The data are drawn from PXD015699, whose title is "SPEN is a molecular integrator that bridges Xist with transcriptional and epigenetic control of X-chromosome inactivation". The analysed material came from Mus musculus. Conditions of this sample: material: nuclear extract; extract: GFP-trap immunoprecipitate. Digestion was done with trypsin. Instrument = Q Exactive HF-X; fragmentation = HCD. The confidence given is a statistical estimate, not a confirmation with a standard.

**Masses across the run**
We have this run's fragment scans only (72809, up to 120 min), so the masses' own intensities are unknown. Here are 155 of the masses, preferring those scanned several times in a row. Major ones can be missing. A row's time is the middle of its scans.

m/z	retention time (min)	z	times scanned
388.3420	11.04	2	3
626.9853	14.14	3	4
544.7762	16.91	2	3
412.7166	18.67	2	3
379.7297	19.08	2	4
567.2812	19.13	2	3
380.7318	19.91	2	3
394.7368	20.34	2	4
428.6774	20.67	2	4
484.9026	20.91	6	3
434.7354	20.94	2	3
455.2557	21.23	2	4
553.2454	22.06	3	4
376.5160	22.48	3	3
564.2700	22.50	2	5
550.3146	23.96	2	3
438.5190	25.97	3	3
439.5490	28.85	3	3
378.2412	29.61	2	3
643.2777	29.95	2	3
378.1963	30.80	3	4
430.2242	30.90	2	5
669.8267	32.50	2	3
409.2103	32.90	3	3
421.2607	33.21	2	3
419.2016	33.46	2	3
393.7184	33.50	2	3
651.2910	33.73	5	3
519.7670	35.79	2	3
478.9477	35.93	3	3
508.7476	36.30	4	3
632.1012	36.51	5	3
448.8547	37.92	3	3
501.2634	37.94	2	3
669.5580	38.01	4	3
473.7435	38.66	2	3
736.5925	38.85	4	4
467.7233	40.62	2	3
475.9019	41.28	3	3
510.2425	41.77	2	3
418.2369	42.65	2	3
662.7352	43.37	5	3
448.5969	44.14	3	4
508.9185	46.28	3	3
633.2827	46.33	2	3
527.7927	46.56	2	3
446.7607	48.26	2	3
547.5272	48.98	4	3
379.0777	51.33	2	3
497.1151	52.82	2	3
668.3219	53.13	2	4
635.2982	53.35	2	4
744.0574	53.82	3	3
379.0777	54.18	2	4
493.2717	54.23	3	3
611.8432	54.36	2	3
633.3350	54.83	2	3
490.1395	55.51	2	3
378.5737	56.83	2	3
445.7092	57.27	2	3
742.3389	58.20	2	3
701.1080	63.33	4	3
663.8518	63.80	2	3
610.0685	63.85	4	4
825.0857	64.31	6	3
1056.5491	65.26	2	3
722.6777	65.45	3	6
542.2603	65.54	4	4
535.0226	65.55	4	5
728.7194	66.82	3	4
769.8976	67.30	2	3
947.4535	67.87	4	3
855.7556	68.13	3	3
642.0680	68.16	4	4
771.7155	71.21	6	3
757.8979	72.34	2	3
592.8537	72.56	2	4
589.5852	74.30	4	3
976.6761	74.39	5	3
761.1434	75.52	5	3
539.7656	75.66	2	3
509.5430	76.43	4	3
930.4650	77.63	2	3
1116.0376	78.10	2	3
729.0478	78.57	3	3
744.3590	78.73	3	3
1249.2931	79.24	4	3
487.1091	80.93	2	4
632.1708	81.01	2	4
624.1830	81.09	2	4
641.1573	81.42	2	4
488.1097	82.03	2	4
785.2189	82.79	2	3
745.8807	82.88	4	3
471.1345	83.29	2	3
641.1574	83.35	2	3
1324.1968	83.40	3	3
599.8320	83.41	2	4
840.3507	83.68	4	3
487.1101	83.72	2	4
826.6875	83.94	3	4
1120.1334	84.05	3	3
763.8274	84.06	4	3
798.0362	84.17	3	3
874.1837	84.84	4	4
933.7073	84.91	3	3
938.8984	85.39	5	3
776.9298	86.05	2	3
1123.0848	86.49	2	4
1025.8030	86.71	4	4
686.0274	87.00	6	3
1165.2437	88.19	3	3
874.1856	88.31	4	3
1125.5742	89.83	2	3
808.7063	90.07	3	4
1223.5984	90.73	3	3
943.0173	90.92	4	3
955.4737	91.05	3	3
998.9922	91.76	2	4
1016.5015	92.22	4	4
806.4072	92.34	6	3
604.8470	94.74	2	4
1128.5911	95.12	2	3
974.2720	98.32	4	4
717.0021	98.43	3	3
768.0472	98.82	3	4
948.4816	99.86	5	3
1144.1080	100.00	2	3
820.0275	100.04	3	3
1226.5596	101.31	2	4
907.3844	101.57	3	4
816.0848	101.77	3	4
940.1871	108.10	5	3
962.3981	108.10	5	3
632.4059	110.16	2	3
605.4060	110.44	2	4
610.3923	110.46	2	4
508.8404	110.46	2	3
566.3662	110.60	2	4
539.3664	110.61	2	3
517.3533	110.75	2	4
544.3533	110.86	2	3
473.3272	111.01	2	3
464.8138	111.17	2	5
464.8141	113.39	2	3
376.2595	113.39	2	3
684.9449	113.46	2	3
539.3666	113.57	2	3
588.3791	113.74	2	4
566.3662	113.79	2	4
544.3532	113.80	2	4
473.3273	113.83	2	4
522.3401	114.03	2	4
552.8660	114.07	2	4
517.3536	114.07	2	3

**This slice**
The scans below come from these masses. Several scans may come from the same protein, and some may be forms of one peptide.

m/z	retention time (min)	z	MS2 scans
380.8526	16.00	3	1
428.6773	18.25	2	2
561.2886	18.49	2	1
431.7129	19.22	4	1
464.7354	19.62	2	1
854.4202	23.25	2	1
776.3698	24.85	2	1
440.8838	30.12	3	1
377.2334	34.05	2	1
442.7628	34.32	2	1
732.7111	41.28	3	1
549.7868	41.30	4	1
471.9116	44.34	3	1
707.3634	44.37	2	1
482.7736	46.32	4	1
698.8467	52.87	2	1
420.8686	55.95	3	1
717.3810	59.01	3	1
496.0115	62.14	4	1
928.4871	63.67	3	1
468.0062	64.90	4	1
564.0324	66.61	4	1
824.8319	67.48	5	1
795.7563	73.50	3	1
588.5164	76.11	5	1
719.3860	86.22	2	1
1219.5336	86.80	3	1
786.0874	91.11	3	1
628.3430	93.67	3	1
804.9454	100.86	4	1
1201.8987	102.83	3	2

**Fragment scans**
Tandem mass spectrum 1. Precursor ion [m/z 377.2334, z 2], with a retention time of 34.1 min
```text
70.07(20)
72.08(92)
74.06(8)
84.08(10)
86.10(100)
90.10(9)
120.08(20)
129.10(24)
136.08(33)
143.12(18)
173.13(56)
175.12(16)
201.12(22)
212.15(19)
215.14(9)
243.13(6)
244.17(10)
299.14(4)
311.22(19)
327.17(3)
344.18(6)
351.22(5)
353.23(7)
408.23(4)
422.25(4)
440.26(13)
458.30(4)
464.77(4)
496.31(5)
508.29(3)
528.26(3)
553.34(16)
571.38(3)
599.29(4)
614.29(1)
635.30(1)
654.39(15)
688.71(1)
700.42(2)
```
Marked peaks:
m/z 86.10: imm(L/I)
m/z 173.13: a2
m/z 201.12: b2
m/z 70.07: imm(P)
m/z 553.34: y5
m/z 175.12: y1
m/z 440.26: y4
m/z 422.25: y4-18
Peptide call: SLLPPAR
ID confidence: tentative, 50%
Competing matches: SLIVEGK[+8.0142] [doubtful, 5%]; SILVEGK[+8.0142] [doubtful, 5%]; anything else [tentative, 40%]

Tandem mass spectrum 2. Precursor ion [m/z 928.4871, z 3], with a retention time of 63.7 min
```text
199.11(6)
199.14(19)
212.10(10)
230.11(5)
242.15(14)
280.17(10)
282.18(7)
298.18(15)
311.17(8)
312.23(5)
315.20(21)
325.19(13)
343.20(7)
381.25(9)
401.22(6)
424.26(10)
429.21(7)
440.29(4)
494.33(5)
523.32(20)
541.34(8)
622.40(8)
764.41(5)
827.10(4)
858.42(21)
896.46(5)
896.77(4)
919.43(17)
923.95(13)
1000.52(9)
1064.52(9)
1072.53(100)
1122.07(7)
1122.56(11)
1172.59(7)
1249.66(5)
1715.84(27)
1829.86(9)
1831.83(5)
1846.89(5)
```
Marked peaks:
m/z 1072.53: y20^2
m/z 1715.84: y16
m/z 315.20: y3
m/z 858.42: y16^2
m/z 523.32: b5-18
m/z 199.14: b2
m/z 298.18: y3-17
m/z 242.15: internal IQ
m/z 325.19: internal IQT-18
m/z 923.95: y17^2
m/z 1122.56: y21^2 isotope
m/z 212.10: internal QT-18
m/z 1829.86: y17-17
m/z 622.40: b6-18
m/z 541.34: b5
m/z 429.21: internal PTVM
m/z 1172.59: y22^2
m/z 343.20: internal IQT
m/z 1122.07: y21^2
m/z 199.11: internal PT
m/z 312.23: b3
m/z 1846.89: y17
m/z 230.11: internal QT
m/z 440.29: b4
Peptide call: VVIQTVPTVMPASTENGDRITMQPAK
ID confidence: fairly confident, 90%
From: Isoform 2 of ETS-related transcription factor Elf-2 (Elf2, Q9JHC9-3) (or a close relative)

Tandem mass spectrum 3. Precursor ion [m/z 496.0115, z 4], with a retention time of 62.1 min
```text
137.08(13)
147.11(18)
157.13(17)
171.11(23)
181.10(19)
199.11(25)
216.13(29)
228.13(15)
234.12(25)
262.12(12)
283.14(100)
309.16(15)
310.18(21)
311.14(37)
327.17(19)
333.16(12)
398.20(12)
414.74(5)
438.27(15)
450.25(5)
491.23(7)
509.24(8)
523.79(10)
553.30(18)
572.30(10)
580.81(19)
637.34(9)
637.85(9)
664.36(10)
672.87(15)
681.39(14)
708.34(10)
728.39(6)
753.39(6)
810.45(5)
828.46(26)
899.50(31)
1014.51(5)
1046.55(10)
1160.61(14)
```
Marked peaks:
m/z 283.14: a2
m/z 311.14: b2
m/z 899.50: y7
m/z 828.46: y6
m/z 234.12: internal NF-28
m/z 199.11: internal PT
m/z 171.11: internal PT-28
m/z 310.18: y2
m/z 181.10: internal PT-18
m/z 580.81: y9^2
m/z 327.17: internal PTQ
m/z 147.11: y1
m/z 553.30: y4
m/z 309.16: internal PTQ-18
m/z 228.13: internal LN
m/z 672.87: y11^2
m/z 438.27: y3
m/z 681.39: y5
m/z 1160.61: y9
m/z 262.12: internal NF
m/z 333.16: internal NFA
m/z 398.20: internal PTQA
m/z 708.34: b6
m/z 523.79: y8^2
m/z 1046.55: y8
m/z 572.30: y9-17^2
m/z 637.85: y10^2 isotope
m/z 637.34: y10^2
m/z 509.24: b4
m/z 491.23: b4-18
m/z 728.39: y12-17^2
m/z 810.45: y6-18
m/z 450.25: y7^2
m/z 414.74: y6^2
Peptide call: YFPTQALNFAFKDKYK
ID confidence: confident, 99%
From: ADP/ATP translocase 2 (Slc25a5, P51881) (or a close relative)

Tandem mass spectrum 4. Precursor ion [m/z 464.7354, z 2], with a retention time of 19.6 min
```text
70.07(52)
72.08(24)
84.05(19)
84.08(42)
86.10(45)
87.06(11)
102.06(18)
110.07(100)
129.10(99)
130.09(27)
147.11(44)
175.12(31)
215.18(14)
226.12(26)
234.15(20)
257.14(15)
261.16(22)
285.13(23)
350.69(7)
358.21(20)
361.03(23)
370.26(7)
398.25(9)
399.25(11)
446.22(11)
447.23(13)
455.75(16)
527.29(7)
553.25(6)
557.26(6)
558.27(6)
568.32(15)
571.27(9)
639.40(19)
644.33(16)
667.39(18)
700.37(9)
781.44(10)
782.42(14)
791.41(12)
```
Marked peaks:
m/z 110.07: imm(H)
m/z 129.10: y1-18
m/z 70.07: imm(P)
m/z 147.11: y1
m/z 84.08: imm(K-17)
m/z 130.09: y1-17
m/z 285.13: b2
m/z 261.16: y2
m/z 358.21: y3
m/z 84.05: imm(Q-17)
m/z 644.33: y6
m/z 257.14: a2
m/z 791.41: y7
m/z 87.06: imm(N)
m/z 571.27: b5
m/z 553.25: b5-18
Peptide call: HFGQTPNK
ID confidence: confident, 99%
From: Regulation of nuclear pre-mRNA domain-containing protein 2 (Rprd2, Q6NXI6)

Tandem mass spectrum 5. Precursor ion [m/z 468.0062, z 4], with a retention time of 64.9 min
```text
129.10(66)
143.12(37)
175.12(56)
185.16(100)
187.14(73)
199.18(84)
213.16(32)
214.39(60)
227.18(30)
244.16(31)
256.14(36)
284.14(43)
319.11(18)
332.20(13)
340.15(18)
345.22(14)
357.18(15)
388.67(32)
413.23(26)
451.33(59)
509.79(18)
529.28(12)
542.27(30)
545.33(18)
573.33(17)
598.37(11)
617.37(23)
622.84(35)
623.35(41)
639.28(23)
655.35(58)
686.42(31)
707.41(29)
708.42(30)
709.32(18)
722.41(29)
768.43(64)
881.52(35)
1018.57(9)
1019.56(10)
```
Marked peaks:
m/z 185.16: a2
m/z 768.43: y6
m/z 655.35: y5
m/z 175.12: y1
m/z 623.35: y10^2 isotope
m/z 881.52: y7
m/z 622.84: y10^2
m/z 213.16: b2
m/z 542.27: y4
m/z 413.23: y3
m/z 639.28: internal PWEPE
m/z 509.79: y8^2
m/z 1018.57: y8
Peptide call: VLPWEPEHLLLEHTR
ID confidence: confident, 99%
From: Mitoguardin 1 (Miga1, Q4QQM5)

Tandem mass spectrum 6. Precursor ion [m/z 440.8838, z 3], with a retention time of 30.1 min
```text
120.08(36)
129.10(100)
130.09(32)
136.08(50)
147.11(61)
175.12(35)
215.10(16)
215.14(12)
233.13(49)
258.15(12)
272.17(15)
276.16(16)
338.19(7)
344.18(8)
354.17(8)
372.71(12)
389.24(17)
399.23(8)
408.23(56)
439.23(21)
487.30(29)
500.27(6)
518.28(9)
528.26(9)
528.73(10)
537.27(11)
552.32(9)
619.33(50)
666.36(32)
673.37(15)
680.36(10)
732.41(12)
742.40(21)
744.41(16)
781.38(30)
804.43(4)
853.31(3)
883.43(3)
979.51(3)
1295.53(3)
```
Marked peaks: no ion series assigned
Peptide call: not identified

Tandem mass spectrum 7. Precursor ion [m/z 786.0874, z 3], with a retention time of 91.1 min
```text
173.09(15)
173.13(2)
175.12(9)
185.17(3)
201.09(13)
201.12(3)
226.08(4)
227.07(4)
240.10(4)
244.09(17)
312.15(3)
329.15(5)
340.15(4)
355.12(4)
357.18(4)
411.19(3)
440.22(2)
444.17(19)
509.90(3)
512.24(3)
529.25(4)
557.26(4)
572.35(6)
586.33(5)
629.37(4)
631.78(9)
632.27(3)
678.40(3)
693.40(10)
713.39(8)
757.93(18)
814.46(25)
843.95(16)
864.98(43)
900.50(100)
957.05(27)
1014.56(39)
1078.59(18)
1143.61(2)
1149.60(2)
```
Marked peaks:
m/z 900.50: y16^2
m/z 864.98: y15^2
m/z 1014.56: y18^2
m/z 957.05: y17^2
m/z 444.17: b4
m/z 1078.59: y19^2
m/z 757.93: y13^2
m/z 244.09: internal QD
m/z 173.09: a2
m/z 201.09: b2
m/z 693.40: y12^2
m/z 175.12: y1
m/z 572.35: y5
m/z 329.15: b3
m/z 357.18: internal QDI
m/z 557.26: b5
m/z 629.37: y11^2
m/z 201.12: internal SI
m/z 173.13: internal SI-28
Peptide call: AEQDIATLEQSISRLEGQVLR
ID confidence: confident, 99%
From: Leucine-rich repeat flightless-interacting protein 2 (Lrrfip2, Q91WK0)

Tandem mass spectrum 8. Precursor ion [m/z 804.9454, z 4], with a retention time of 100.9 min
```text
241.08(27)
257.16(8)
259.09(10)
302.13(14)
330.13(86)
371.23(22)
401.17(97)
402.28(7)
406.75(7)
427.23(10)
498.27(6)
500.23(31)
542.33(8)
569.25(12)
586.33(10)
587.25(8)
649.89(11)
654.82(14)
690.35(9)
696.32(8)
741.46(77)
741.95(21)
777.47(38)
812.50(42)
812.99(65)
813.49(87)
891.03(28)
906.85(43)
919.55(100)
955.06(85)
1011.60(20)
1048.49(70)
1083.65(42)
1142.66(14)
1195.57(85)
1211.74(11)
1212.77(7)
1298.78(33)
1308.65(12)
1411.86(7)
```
Marked peaks:
m/z 919.55: y19^2
m/z 401.17: b4
m/z 813.49: y16^2 isotope
m/z 330.13: b3
m/z 955.06: y20^2
m/z 1195.57: b11
m/z 741.46: y6
m/z 1048.49: b10
m/z 812.99: y16^2
m/z 812.50: y7
m/z 1083.65: y10
m/z 777.47: y15^2
m/z 1298.78: y12
m/z 500.23: b5
m/z 891.03: y18^2
m/z 241.08: b2-18
m/z 371.23: y6^2
m/z 741.95: y14^2
m/z 1011.60: y21^2
m/z 302.13: a3
m/z 1142.66: y23^2
m/z 654.82: b12^2
m/z 569.25: b6-18
m/z 1308.65: b12
m/z 649.89: y12^2
m/z 1211.74: y11
m/z 259.09: b2
m/z 690.35: b13^2
m/z 542.33: y10^2
m/z 257.16: y4-18^2
m/z 1411.86: y13
m/z 402.28: y3
m/z 406.75: y7^2
Peptide call: [+42.0106]-TDAAVSFAKDFLAGGVAAAISKTAVAPIERVK
ID confidence: confident, 99%
From: ADP/ATP translocase 2 (Slc25a5, P51881)

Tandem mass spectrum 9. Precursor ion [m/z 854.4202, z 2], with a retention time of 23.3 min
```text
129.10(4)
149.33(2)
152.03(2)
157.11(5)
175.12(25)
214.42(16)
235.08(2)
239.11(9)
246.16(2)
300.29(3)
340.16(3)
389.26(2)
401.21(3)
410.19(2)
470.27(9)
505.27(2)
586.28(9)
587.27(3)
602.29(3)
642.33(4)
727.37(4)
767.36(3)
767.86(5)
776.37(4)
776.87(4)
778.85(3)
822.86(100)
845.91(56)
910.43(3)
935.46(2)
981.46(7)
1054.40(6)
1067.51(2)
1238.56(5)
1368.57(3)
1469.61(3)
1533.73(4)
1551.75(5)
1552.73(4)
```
Marked peaks:
m/z 845.91: precursor-17^2
m/z 175.12: y1
m/z 470.27: b4
m/z 981.46: y9
m/z 767.86: y14-17^2
m/z 157.11: y1-18
m/z 1238.56: y11
m/z 1551.75: y14
m/z 642.33: y6
m/z 727.37: b6
m/z 1533.73: b14
m/z 776.37: y14^2
m/z 401.21: y4-17
m/z 767.36: b14^2
m/z 602.29: b10^2
m/z 910.43: y8
m/z 246.16: y2
m/z 935.46: b8
m/z 505.27: y5
Peptide call: RALEQEAHMHSTAAR
ID confidence: confident, 99%
From: Nuclear receptor co-repressor 1 (Ncor1, Q3UV08)

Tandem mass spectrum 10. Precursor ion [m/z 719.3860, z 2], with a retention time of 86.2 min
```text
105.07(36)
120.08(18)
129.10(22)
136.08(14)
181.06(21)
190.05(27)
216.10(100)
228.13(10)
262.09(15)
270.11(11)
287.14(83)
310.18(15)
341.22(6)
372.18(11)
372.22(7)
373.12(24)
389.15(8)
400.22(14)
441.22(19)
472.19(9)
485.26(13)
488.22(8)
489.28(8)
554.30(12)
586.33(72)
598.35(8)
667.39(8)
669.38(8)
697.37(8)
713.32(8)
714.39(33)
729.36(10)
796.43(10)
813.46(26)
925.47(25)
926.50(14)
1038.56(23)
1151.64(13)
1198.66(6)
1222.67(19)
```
Marked peaks:
m/z 216.10: b2
m/z 287.14: b3
m/z 925.47: y7
m/z 1038.56: y8
m/z 129.10: y1-18
m/z 441.22: y3
m/z 1222.67: y10
m/z 310.18: y2
m/z 400.22: b4
m/z 136.08: imm(Y)
m/z 485.26: internal LIEE
m/z 1151.64: y9
m/z 554.30: y4
m/z 372.18: internal IEE
m/z 270.11: b3-17
m/z 796.43: y6
m/z 667.39: y5
m/z 372.22: a4
Peptide call: SQALIEELLMYK
ID confidence: confident, 99%
From: Regulation of nuclear pre-mRNA domain-containing protein 2 (Rprd2, Q6NXI6)

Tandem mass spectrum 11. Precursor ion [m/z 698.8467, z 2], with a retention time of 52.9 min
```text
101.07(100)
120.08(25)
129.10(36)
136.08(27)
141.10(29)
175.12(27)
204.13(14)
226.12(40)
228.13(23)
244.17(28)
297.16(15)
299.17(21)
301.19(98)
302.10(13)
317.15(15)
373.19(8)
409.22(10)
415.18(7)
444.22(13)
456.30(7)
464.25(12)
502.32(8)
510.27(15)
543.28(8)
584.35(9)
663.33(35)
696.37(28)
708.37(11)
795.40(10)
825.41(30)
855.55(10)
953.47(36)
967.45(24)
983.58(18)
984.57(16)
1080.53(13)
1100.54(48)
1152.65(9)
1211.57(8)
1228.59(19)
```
Marked peaks:
m/z 101.07: imm(Q)
m/z 1100.54: y9
m/z 953.47: y8
m/z 663.33: y11^2
m/z 825.41: y7
m/z 141.10: a2
m/z 696.37: y6
m/z 175.12: y1
m/z 120.08: imm(F)
m/z 1228.59: y10
m/z 510.27: y4
m/z 297.16: b3
m/z 444.22: b4
m/z 409.22: y3
m/z 373.19: internal PQF
m/z 1211.57: y10-17
Peptide call: APQFQESVTSFR
ID confidence: confident, 99%
From: Regulation of nuclear pre-mRNA domain-containing protein 2 (Rprd2, Q6NXI6)
Probably co-isolated: TSQLGDSPFYPGK [z=2] - y2 204.13, y3 301.19, b3 317.15, y4 464.25, y6 708.37, y7 795.40, y9 967.45, y10 1080.53

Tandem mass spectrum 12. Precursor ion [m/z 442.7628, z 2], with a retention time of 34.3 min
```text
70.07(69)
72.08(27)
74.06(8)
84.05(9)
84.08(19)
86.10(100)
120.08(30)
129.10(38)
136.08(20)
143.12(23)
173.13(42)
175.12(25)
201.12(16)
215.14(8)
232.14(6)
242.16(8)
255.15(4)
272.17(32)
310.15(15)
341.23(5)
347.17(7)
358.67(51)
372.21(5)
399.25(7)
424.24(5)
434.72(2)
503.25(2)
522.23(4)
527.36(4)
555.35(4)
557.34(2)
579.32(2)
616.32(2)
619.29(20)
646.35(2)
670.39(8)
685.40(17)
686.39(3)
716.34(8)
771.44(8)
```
Marked peaks:
m/z 86.10: imm(L/I)
m/z 72.08: imm(V)
m/z 215.14: b2
m/z 771.44: y7
m/z 242.16: y2
m/z 670.39: y6
m/z 74.06: imm(T)
m/z 341.23: y3
m/z 555.35: y5
Peptide call: LTDTLVSK[+8.0142]
ID confidence: leaning, 75%
Competing matches: anything else [doubtful, 25%]
From: Kinectin (Ktn1, Q61595), if the peptide is right

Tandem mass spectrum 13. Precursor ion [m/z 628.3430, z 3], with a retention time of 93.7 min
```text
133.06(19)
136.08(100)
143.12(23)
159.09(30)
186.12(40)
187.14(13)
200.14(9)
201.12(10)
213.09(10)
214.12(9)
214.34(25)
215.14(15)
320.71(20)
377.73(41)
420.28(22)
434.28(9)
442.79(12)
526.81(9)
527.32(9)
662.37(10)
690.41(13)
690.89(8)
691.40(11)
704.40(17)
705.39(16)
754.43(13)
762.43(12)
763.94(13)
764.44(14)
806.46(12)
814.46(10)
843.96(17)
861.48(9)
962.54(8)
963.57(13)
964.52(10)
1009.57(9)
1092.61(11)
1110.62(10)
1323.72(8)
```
Marked peaks:
m/z 186.12: a2
m/z 159.09: imm(W)
m/z 662.37: b12^2
m/z 214.12: b2
m/z 1323.72: b12
m/z 962.54: b9
Peptide call: NVPVRDIPAFLTWAQVG
ID confidence: tentative, 60%
Competing matches: anything else [tentative, 40%]
From: Telomerase-binding protein EST1A (Smg6, P61406), if the peptide is right

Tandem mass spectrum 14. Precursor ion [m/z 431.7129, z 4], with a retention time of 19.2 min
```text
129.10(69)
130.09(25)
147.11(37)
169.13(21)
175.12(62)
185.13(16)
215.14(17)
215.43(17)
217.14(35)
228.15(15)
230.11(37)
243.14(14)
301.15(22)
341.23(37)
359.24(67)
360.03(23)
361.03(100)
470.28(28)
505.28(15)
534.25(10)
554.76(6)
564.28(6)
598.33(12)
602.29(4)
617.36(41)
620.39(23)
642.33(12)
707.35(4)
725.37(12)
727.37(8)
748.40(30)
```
Against scan 9, this peptide measures about 16.00 Da heavier. The peaks in common include scan 9's b4, b6, y1, y5 and y6.
Marked peaks:
m/z 175.12: y1
m/z 341.23: b3
m/z 470.28: b4
m/z 505.28: y5
m/z 228.15: b2
m/z 642.33: y6
m/z 598.33: b5
m/z 725.37: y7-64
m/z 727.37: b6
m/z 554.76: y10-18^2
Peptide call: RALEQEAHM[+15.9949]HSTAAR
ID confidence: confident, 99%
From: Nuclear receptor co-repressor 1 (Ncor1, Q3UV08)

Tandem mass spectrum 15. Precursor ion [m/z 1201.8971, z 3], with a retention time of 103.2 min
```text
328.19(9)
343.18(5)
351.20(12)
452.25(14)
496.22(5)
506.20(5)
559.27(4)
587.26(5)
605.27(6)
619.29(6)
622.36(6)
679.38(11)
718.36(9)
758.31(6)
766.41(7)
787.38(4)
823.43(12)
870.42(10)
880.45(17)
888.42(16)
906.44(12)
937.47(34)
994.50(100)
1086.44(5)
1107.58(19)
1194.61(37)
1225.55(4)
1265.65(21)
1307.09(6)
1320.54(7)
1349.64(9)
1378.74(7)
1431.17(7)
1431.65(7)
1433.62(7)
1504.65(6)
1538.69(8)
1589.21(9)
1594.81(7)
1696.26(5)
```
Marked peaks:
m/z 994.50: y12
m/z 1194.61: y14
m/z 937.47: y11
m/z 1265.65: y15
m/z 1107.58: y13
m/z 880.45: y10
m/z 888.42: b8-18
m/z 452.25: y4
m/z 823.43: y9
m/z 351.20: y3
m/z 906.44: b8
m/z 679.38: y7
m/z 718.36: b6
m/z 1349.64: y30^2
m/z 1378.74: y16
m/z 766.41: y8
m/z 1594.81: y18
m/z 605.27: b5
m/z 622.36: y6
m/z 343.18: b3
m/z 506.20: internal GWFD
m/z 587.26: b5-18
m/z 787.38: b7-18
Peptide call: VGWFDLSTPGSSFDNGPSSASELASLGGGGSGGLTGFK
ID confidence: fairly confident, 90%
From: Regulation of nuclear pre-mRNA domain-containing protein 2 (Rprd2, Q6NXI6)

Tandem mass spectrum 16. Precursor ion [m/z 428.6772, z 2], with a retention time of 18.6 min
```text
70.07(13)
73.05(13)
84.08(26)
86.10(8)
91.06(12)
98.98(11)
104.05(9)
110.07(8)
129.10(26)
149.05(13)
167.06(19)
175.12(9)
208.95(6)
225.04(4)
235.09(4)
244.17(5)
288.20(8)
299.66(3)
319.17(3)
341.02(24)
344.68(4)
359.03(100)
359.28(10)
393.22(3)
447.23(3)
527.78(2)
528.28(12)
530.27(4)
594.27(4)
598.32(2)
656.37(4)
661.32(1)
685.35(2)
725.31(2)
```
Marked peaks:
m/z 104.05: imm(M)
m/z 175.12: y1
m/z 530.27: y5-64
m/z 594.27: y5
m/z 235.09: a2
m/z 447.23: y4
m/z 319.17: y3
m/z 725.31: y6
Peptide call: MMM[+15.9949]QSGR
ID confidence: fairly confident, 90%
From: ADP/ATP translocase 2 (Slc25a5, P51881) (or a close relative)

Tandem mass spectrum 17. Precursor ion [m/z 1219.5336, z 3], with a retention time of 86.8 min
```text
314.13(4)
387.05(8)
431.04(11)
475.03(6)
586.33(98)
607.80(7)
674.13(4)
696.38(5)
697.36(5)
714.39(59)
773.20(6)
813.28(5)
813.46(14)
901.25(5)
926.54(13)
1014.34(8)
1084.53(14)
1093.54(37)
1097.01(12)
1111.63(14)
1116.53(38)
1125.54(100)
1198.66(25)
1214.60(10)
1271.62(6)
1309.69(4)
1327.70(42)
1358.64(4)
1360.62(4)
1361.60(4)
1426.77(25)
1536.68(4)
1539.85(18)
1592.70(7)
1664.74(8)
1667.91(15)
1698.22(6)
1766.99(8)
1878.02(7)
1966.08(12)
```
Marked peaks:
m/z 1214.60: y11
m/z 607.80: y11^2
m/z 1698.22: y29^2
m/z 1271.62: y12
m/z 1358.64: y13
Peptide call: LFPDTSFQEDEDYRDFEYSGPPPSAMMNLEK as its M+1 isotope
ID confidence: tentative, 60%
Competing matches: anything else [tentative, 40%]
From: Regulation of nuclear pre-mRNA domain-containing protein 2 (Rprd2, Q6NXI6), if the peptide is right

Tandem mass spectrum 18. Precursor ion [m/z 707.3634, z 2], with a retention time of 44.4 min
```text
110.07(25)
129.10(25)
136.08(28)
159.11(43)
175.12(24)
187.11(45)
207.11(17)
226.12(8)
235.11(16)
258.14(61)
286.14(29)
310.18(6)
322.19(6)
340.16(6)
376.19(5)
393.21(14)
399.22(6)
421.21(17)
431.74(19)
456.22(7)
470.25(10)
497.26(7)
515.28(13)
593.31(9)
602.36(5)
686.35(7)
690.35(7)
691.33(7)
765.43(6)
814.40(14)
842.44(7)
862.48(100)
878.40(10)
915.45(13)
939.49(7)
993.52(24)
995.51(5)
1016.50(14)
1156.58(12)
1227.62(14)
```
Marked peaks:
m/z 862.48: y7
m/z 258.14: b3
m/z 187.11: b2
m/z 159.11: a2
m/z 136.08: imm(Y)
m/z 175.12: y1
m/z 993.52: y8
m/z 431.74: y7^2
m/z 421.21: b4
m/z 207.11: internal AY-28
m/z 235.11: internal AY
m/z 1227.62: y10
m/z 393.21: a4
m/z 1156.58: y9
m/z 497.26: y8^2
m/z 765.43: y6
m/z 602.36: y5
Peptide call: SVAYMPYAEVKR
ID confidence: confident, 99%
From: Nuclear receptor co-repressor 1 (Ncor1, Q3UV08)

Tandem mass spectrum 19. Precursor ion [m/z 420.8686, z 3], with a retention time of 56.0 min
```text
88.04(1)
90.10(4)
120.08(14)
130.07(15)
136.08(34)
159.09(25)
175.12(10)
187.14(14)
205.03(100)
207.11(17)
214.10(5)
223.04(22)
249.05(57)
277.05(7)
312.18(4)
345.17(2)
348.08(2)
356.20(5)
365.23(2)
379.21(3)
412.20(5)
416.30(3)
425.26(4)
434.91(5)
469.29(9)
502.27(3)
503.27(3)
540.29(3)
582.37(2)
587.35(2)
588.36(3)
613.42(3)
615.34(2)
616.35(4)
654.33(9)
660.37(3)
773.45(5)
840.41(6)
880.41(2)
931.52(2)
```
Marked peaks:
m/z 136.08: imm(Y)
m/z 159.09: imm(W)
m/z 207.11: a2
m/z 175.12: y1
m/z 654.33: y5
m/z 840.41: y6
m/z 412.20: y6-17^2
m/z 425.26: y3
m/z 312.18: y2
m/z 540.29: y4
m/z 88.04: imm(D)
Peptide call: AYWWNDLHR
ID confidence: confident, 99%
From: Calcium-binding and coiled-coil domain-containing protein 2 (Calcoco2, A2A6M5)

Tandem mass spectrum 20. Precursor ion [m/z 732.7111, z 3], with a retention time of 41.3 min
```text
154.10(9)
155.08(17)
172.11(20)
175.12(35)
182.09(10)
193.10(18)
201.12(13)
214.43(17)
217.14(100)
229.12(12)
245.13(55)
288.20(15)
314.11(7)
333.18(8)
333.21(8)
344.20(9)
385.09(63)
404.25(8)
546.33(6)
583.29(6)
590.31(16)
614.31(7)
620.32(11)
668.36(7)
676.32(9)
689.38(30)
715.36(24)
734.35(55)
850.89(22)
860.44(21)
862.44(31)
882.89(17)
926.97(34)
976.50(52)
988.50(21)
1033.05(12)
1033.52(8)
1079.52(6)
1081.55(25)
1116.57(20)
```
Marked peaks:
m/z 217.14: a2
m/z 245.13: b2
m/z 976.50: y16^2
m/z 926.97: y15^2
m/z 862.44: y14^2
m/z 1033.05: y17^2
m/z 620.32: y5
m/z 344.20: b3
m/z 404.25: y3
Peptide call: MLVEYTQNQKEVLSEKEK
ID confidence: fairly confident, 90%
From: Regulation of nuclear pre-mRNA domain-containing protein 1B (Rprd1b, Q9CSU0)

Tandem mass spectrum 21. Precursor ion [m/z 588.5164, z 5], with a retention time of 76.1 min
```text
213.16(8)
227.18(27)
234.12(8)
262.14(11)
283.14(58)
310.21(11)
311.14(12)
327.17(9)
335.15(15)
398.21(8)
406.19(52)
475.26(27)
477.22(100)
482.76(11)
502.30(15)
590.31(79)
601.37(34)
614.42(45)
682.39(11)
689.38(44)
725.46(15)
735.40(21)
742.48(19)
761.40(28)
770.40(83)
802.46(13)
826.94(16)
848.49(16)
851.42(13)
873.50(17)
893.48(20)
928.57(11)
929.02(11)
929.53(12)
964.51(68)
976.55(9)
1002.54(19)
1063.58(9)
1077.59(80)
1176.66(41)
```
Relative to scan 3, this peptide measures about 957.53 Da heavier. Recurring here: that scan's b2. Moved by the same mass, divided by the ion's charge: scan 3's y6^2 to 893.48 (y15^2 here), y7^2 to 929.02 (y16^2 here), y8^2 to 1002.54 (y17^2 here).
Marked peaks:
m/z 283.14: a2
m/z 475.26: y5
m/z 735.40: y7
m/z 893.48: y15^2
m/z 1002.54: y17^2
m/z 848.49: y8
m/z 311.14: b2
m/z 262.14: y2
m/z 929.02: y16^2
m/z 976.55: y9
Peptide call: YFPTQALNFAFKDKYKQIFLGGVDK
ID confidence: fairly confident, 90%
From: ADP/ATP translocase 2 (Slc25a5, P51881)

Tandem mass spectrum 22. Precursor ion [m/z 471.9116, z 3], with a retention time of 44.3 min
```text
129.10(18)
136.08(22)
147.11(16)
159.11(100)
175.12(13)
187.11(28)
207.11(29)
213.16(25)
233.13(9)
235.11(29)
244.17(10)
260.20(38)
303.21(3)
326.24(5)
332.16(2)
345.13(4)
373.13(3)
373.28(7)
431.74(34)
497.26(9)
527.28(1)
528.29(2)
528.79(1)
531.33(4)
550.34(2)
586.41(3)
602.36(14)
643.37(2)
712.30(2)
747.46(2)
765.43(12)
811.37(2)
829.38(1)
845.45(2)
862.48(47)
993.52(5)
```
Same neutral mass as scan 18, in a different charge state and at about the same time. Recurring here: scan 18's b2, y1, y5, y6, y7, y7^2, y8 and y8^2.
Marked peaks:
m/z 159.11: a2
m/z 862.48: y7
m/z 431.74: y7^2
m/z 207.11: internal AY-28
m/z 235.11: internal AY
m/z 187.11: b2
m/z 136.08: imm(Y)
m/z 602.36: y5
m/z 175.12: y1
m/z 765.43: y6
m/z 497.26: y8^2
m/z 993.52: y8
m/z 531.33: y4
m/z 303.21: y2
m/z 332.16: internal PYA
m/z 845.45: y7-17
Peptide call: SVAYMPYAEVKR
ID confidence: confident, 99%
From: Nuclear receptor co-repressor 1 (Ncor1, Q3UV08)

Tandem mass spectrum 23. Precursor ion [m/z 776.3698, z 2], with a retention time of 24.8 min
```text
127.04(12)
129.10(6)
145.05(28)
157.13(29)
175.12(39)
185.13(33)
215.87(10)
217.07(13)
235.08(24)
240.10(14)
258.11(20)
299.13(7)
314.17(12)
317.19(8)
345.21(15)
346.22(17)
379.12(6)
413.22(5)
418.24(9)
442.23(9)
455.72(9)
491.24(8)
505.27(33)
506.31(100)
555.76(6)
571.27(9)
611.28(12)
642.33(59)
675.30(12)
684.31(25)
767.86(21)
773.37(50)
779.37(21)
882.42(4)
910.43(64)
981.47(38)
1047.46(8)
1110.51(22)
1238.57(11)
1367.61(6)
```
Relative to scan 9, this peptide measures about 156.10 Da lighter. Shared peaks include scan 9's y1, y5, y6, y9 and y11. Moved by the same mass: scan 9's b4 to 314.17 (b3 here), b6 to 571.27 (b5 here), b8 to 779.37 (b7 here).
Marked peaks:
m/z 642.33: y6
m/z 773.37: y7
m/z 175.12: y1
m/z 981.47: y9
m/z 505.27: y5
m/z 185.13: b2
m/z 157.13: a2
m/z 684.31: y12^2
m/z 1110.51: y10
m/z 779.37: b7
m/z 767.86: precursor-17^2
m/z 258.11: internal EQ
m/z 240.10: internal EQ-18
m/z 611.28: y11-17^2
m/z 675.30: y12-18^2
m/z 314.17: b3
m/z 1238.57: y11
m/z 418.24: y4
m/z 455.72: y8^2
m/z 442.23: b4
m/z 571.27: b5
m/z 317.19: y3
m/z 1047.46: b9
m/z 491.24: y9^2
m/z 555.76: y10^2
m/z 1367.61: y12
Peptide call: ALEQEAHMHSTAAR
ID confidence: confident, 99%
From: Nuclear receptor co-repressor 1 (Ncor1, Q3UV08)

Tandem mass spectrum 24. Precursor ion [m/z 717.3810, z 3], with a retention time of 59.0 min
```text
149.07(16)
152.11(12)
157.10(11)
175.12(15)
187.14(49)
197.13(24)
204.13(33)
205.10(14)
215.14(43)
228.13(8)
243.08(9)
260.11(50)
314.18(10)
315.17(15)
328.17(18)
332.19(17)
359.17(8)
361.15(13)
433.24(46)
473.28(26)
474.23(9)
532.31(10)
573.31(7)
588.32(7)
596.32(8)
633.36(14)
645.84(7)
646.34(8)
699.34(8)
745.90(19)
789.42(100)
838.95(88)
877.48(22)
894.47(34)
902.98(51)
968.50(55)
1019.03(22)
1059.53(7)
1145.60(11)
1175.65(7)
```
Marked peaks:
m/z 789.42: y14^2
m/z 838.95: y15^2
m/z 968.50: y17^2
m/z 902.98: y16^2
m/z 260.11: internal MQ
m/z 187.14: a2
m/z 433.24: y4
m/z 215.14: b2
m/z 894.47: y16-17^2
m/z 204.13: y2
m/z 197.13: b2-18
m/z 877.48: y8
m/z 1019.03: y18^2
m/z 745.90: y13^2
m/z 328.17: b3-18
m/z 332.19: y3
m/z 315.17: y3-17
m/z 633.36: y6
m/z 361.15: internal TMQ
m/z 1145.60: y10-17
m/z 314.18: y3-18
m/z 532.31: y5
m/z 359.17: internal MQV
m/z 228.13: internal QV
m/z 646.34: y11^2 isotope
m/z 645.84: y11^2
m/z 573.31: b5
Peptide call: LTMQVSSLQREPFTVTQGK
ID confidence: confident, 99%
From: Protein DEK (Dek, Q7TNV0)

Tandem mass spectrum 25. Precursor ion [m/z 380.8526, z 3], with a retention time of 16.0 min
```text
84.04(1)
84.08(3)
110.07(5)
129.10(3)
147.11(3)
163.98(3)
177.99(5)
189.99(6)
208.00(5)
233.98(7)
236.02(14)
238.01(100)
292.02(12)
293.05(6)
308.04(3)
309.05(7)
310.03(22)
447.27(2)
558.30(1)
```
Marked peaks:
m/z 147.11: y1
m/z 129.10: y1-18
m/z 84.08: imm(K-17)
m/z 447.27: y4
m/z 84.04: imm(Q-17)
m/z 558.30: y5-17
Peptide call: RM[+15.9949]MMQSGRK
ID confidence: doubtful, 35%
Competing matches: RMMM[+15.9949]QSGRK [doubtful, 30%]; RMM[+15.9949]MQSGRK [doubtful, 25%]
Localization is not certain.
From: ADP/ATP translocase 2 (Slc25a5, P51881) (or a close relative)

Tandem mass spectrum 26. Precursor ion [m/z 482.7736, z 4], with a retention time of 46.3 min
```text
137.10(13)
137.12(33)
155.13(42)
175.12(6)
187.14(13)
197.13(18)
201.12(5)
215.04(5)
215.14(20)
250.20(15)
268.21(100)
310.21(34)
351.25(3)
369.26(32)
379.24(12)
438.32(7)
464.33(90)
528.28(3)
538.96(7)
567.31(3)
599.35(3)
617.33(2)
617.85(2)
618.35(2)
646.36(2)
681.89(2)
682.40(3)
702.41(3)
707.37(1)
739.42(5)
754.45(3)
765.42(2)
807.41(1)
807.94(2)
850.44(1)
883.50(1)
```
Marked peaks:
m/z 538.96: y13^3
m/z 175.12: y1
m/z 739.42: y12^2
m/z 201.12: b2
m/z 682.40: y11^2 isotope
m/z 618.35: y10^2 isotope
m/z 681.89: y11^2
m/z 617.85: y10^2
m/z 807.94: y13^2
Peptide call: VTIHDKTEINLVSFRR
ID confidence: fairly confident, 90%
From: Pre-mRNA-splicing factor CWC22 homolog (Cwc22, Q8C5N3)

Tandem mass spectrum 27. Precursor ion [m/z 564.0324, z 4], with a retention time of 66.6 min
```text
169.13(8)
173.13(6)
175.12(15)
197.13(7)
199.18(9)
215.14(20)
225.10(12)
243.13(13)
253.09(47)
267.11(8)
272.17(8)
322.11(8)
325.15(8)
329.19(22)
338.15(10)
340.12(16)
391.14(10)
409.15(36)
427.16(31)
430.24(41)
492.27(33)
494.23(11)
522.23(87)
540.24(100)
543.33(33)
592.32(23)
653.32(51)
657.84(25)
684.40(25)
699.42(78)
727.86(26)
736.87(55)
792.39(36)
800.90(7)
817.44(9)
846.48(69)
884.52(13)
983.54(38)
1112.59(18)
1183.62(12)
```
Marked peaks:
m/z 540.24: b5
m/z 522.23: b5-18
m/z 699.42: y7
m/z 846.48: y8
m/z 736.87: y14^2
m/z 653.32: b6
m/z 253.09: b2
m/z 430.24: y4
m/z 983.54: y9
m/z 792.39: y15-17^2
m/z 409.15: b4-18
m/z 543.33: y5
m/z 492.27: y9^2
m/z 427.16: b4
m/z 727.86: y14-18^2
m/z 657.84: y12^2
m/z 592.32: y11^2
m/z 329.19: y3
m/z 215.14: internal LT
m/z 1112.59: y10
m/z 340.12: b3
m/z 175.12: y1
m/z 1183.62: y11
m/z 225.10: a2
m/z 338.15: internal AEH
m/z 272.17: y2
m/z 267.11: internal EH
m/z 322.11: b3-18
m/z 800.90: y15^2
m/z 197.13: internal LT-18
Peptide call: DHSSLLQGTMAEHFGVLTGPR
ID confidence: confident, 99%
From: Regulation of nuclear pre-mRNA domain-containing protein 2 (Rprd2, Q6NXI6)

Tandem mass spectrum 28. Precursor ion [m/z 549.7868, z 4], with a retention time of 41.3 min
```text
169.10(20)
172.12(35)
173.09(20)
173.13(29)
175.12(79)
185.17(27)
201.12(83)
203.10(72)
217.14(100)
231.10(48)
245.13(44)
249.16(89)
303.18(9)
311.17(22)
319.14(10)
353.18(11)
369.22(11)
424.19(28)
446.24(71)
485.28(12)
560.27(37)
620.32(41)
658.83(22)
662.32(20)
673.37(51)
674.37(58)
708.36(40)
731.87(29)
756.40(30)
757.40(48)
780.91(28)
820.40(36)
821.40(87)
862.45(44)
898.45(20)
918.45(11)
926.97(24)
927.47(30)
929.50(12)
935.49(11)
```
Same neutral mass as scan 20, at another charge and at about the same time. The peaks in common include that scan's b2, y5, y14^2 and y15^2.
Marked peaks:
m/z 217.14: a2
m/z 862.45: y14^2
m/z 245.13: b2
m/z 620.32: y5
m/z 927.47: y15^2 isotope
m/z 780.91: y13^2
m/z 926.97: y15^2
m/z 918.45: y15-17^2
Peptide call: MLVEYTQNQKEVLSEKEK
ID confidence: fairly confident, 90%
From: Regulation of nuclear pre-mRNA domain-containing protein 1B (Rprd1b, Q9CSU0)

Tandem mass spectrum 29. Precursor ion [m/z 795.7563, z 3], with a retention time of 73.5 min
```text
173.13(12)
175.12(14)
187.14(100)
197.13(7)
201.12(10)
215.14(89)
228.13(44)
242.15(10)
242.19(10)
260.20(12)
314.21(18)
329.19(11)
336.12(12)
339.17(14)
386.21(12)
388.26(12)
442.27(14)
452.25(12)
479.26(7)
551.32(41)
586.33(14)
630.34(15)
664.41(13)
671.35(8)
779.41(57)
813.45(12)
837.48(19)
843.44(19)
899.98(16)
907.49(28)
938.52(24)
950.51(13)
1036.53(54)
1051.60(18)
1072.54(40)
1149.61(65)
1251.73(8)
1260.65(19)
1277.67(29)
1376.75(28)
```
Marked peaks:
m/z 779.41: y13^2
m/z 1072.54: y18^2
m/z 907.49: b8-18
m/z 843.44: y14^2
m/z 899.98: y15^2
m/z 175.12: y1
m/z 950.51: y16^2
m/z 386.21: y3
m/z 242.19: b2
Peptide call: LKDETLQPFFEGLLPRDNPR
ID confidence: fairly confident, 90%
From: Pre-mRNA-splicing factor CWC22 homolog (Cwc22, Q8C5N3)

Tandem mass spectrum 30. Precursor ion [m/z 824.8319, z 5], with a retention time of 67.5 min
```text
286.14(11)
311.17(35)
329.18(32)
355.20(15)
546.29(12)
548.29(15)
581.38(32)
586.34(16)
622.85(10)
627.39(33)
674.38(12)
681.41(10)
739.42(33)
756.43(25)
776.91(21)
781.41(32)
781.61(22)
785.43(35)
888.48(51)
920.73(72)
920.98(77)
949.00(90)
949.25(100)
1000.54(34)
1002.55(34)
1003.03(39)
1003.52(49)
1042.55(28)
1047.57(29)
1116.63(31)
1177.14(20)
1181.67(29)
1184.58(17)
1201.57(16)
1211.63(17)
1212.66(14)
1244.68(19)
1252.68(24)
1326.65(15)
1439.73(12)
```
Marked peaks:
m/z 311.17: b3-18
m/z 329.18: b3
m/z 1116.63: y10
m/z 1252.68: y24-17^2
m/z 1177.14: y22^2
m/z 1244.68: y11
m/z 1212.66: y23^2
m/z 674.38: y6
m/z 546.29: y5
m/z 622.85: y11^2
Peptide call: LSQLEDQATRLQESPAPEKGEVLGDALQLDTLKQEAAK
ID confidence: tentative, 60%
Competing matches: anything else [tentative, 40%]
From: Nuclear mitotic apparatus protein 1 (Numa1, E9Q7G0), if the peptide is right

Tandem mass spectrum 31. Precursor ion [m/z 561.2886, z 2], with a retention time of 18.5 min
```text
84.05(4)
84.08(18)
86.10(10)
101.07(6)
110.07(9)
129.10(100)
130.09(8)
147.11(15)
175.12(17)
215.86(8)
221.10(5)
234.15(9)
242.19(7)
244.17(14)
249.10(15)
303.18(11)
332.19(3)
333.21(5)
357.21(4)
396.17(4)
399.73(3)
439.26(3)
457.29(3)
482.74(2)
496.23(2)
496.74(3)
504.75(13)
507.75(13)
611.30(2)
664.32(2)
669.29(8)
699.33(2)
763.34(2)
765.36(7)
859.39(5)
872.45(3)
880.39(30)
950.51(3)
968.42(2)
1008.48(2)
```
Marked peaks:
m/z 129.10: y1-18
m/z 880.39: y8
m/z 84.08: imm(K-17)
m/z 147.11: y1
m/z 504.75: y9^2
m/z 86.10: imm(L/I)
m/z 234.15: y2
m/z 130.09: y1-17
m/z 765.36: y7
m/z 242.19: b2
m/z 333.21: y3
m/z 84.05: imm(E-18)
m/z 357.21: b3
m/z 664.32: y6
m/z 496.23: y9-17^2
m/z 1008.48: y9
Peptide call: LKDTESDVSK
ID confidence: confident, 99%
From: Kinectin (Ktn1, Q61595)

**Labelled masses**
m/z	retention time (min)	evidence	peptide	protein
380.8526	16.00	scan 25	RM[+15.9949]MMQSGRK (site uncertain)	Slc25a5 (or a close relative)
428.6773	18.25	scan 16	MMM[+15.9949]QSGR	Slc25a5 (or a close relative)
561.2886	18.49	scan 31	LKDTESDVSK	Ktn1
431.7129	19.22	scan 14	RALEQEAHM[+15.9949]HSTAAR	Ncor1
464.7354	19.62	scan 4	HFGQTPNK	Rprd2
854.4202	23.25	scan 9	RALEQEAHMHSTAAR	Ncor1
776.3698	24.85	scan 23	ALEQEAHMHSTAAR	Ncor1
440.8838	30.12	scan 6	no label	-
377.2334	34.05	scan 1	SLLPPAR (only a guess)	-
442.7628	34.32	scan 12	LTDTLVSK[+8.0142] (uncertain)	Ktn1, if the peptide is right
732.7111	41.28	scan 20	MLVEYTQNQKEVLSEKEK	Rprd1b
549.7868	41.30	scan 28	MLVEYTQNQKEVLSEKEK	Rprd1b
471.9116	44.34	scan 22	SVAYMPYAEVKR	Ncor1
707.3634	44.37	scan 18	SVAYMPYAEVKR	Ncor1
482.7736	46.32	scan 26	VTIHDKTEINLVSFRR	Cwc22
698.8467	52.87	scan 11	APQFQESVTSFR	Rprd2
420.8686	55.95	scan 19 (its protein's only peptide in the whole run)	AYWWNDLHR	Calcoco2 (rests on one peptide)
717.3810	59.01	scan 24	LTMQVSSLQREPFTVTQGK	Dek
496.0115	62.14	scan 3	YFPTQALNFAFKDKYK	Slc25a5 (or a close relative)
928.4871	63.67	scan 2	VVIQTVPTVMPASTENGDRITMQPAK	Elf2 (or a close relative)
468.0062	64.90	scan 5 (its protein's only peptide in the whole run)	VLPWEPEHLLLEHTR	Miga1 (rests on one peptide)
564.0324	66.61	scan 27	DHSSLLQGTMAEHFGVLTGPR	Rprd2
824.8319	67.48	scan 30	LSQLEDQATRLQESPAPEKGEVLGDALQLDTLKQEAAK (uncertain)	Numa1, if the peptide is right
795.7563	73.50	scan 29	LKDETLQPFFEGLLPRDNPR	Cwc22
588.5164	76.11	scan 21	YFPTQALNFAFKDKYKQIFLGGVDK	Slc25a5
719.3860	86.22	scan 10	SQALIEELLMYK	Rprd2
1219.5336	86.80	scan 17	LFPDTSFQEDEDYRDFEYSGPPPSAMMNLEK as its M+1 isotope (uncertain)	Rprd2, if the peptide is right
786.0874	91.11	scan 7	AEQDIATLEQSISRLEGQVLR	Lrrfip2
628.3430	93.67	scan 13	NVPVRDIPAFLTWAQVG (uncertain)	Smg6, if the peptide is right
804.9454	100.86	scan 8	[+42.0106]-TDAAVSFAKDFLAGGVAAAISKTAVAPIERVK	Slc25a5
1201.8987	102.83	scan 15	VGWFDLSTPGSSFDNGPSSASELASLGGGGSGGLTGFK	Rprd2

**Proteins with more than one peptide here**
- Scans 3, 8, 16, 21 and 25: 5 peptides of ADP/ATP translocase 2 (Slc25a5, P51881). These scans cover residues 2-33, 81-105 and 237-245 of its 298 residues. 3 of the peptides could also come from a close relative.
- Scans 4, 10, 11, 15 and 27: 5 peptides of Regulation of nuclear pre-mRNA domain-containing protein 2 (Rprd2, Q6NXI6). These scans cover residues 208-219, 1044-1051, 1144-1181, 1189-1200 and 1344-1364 of its 1469 residues. Scan 17 may belong here too.
- Scans 9, 14, 18, 22 and 23: 3 peptides of Nuclear receptor co-repressor 1 (Ncor1, Q3UV08). These scans cover residues 611-636 of its 993 residues.
- Scans 26 and 29: 2 peptides of Pre-mRNA-splicing factor CWC22 homolog (Cwc22, Q8C5N3). These scans cover residues 441-456 and 602-621 of its 908 residues.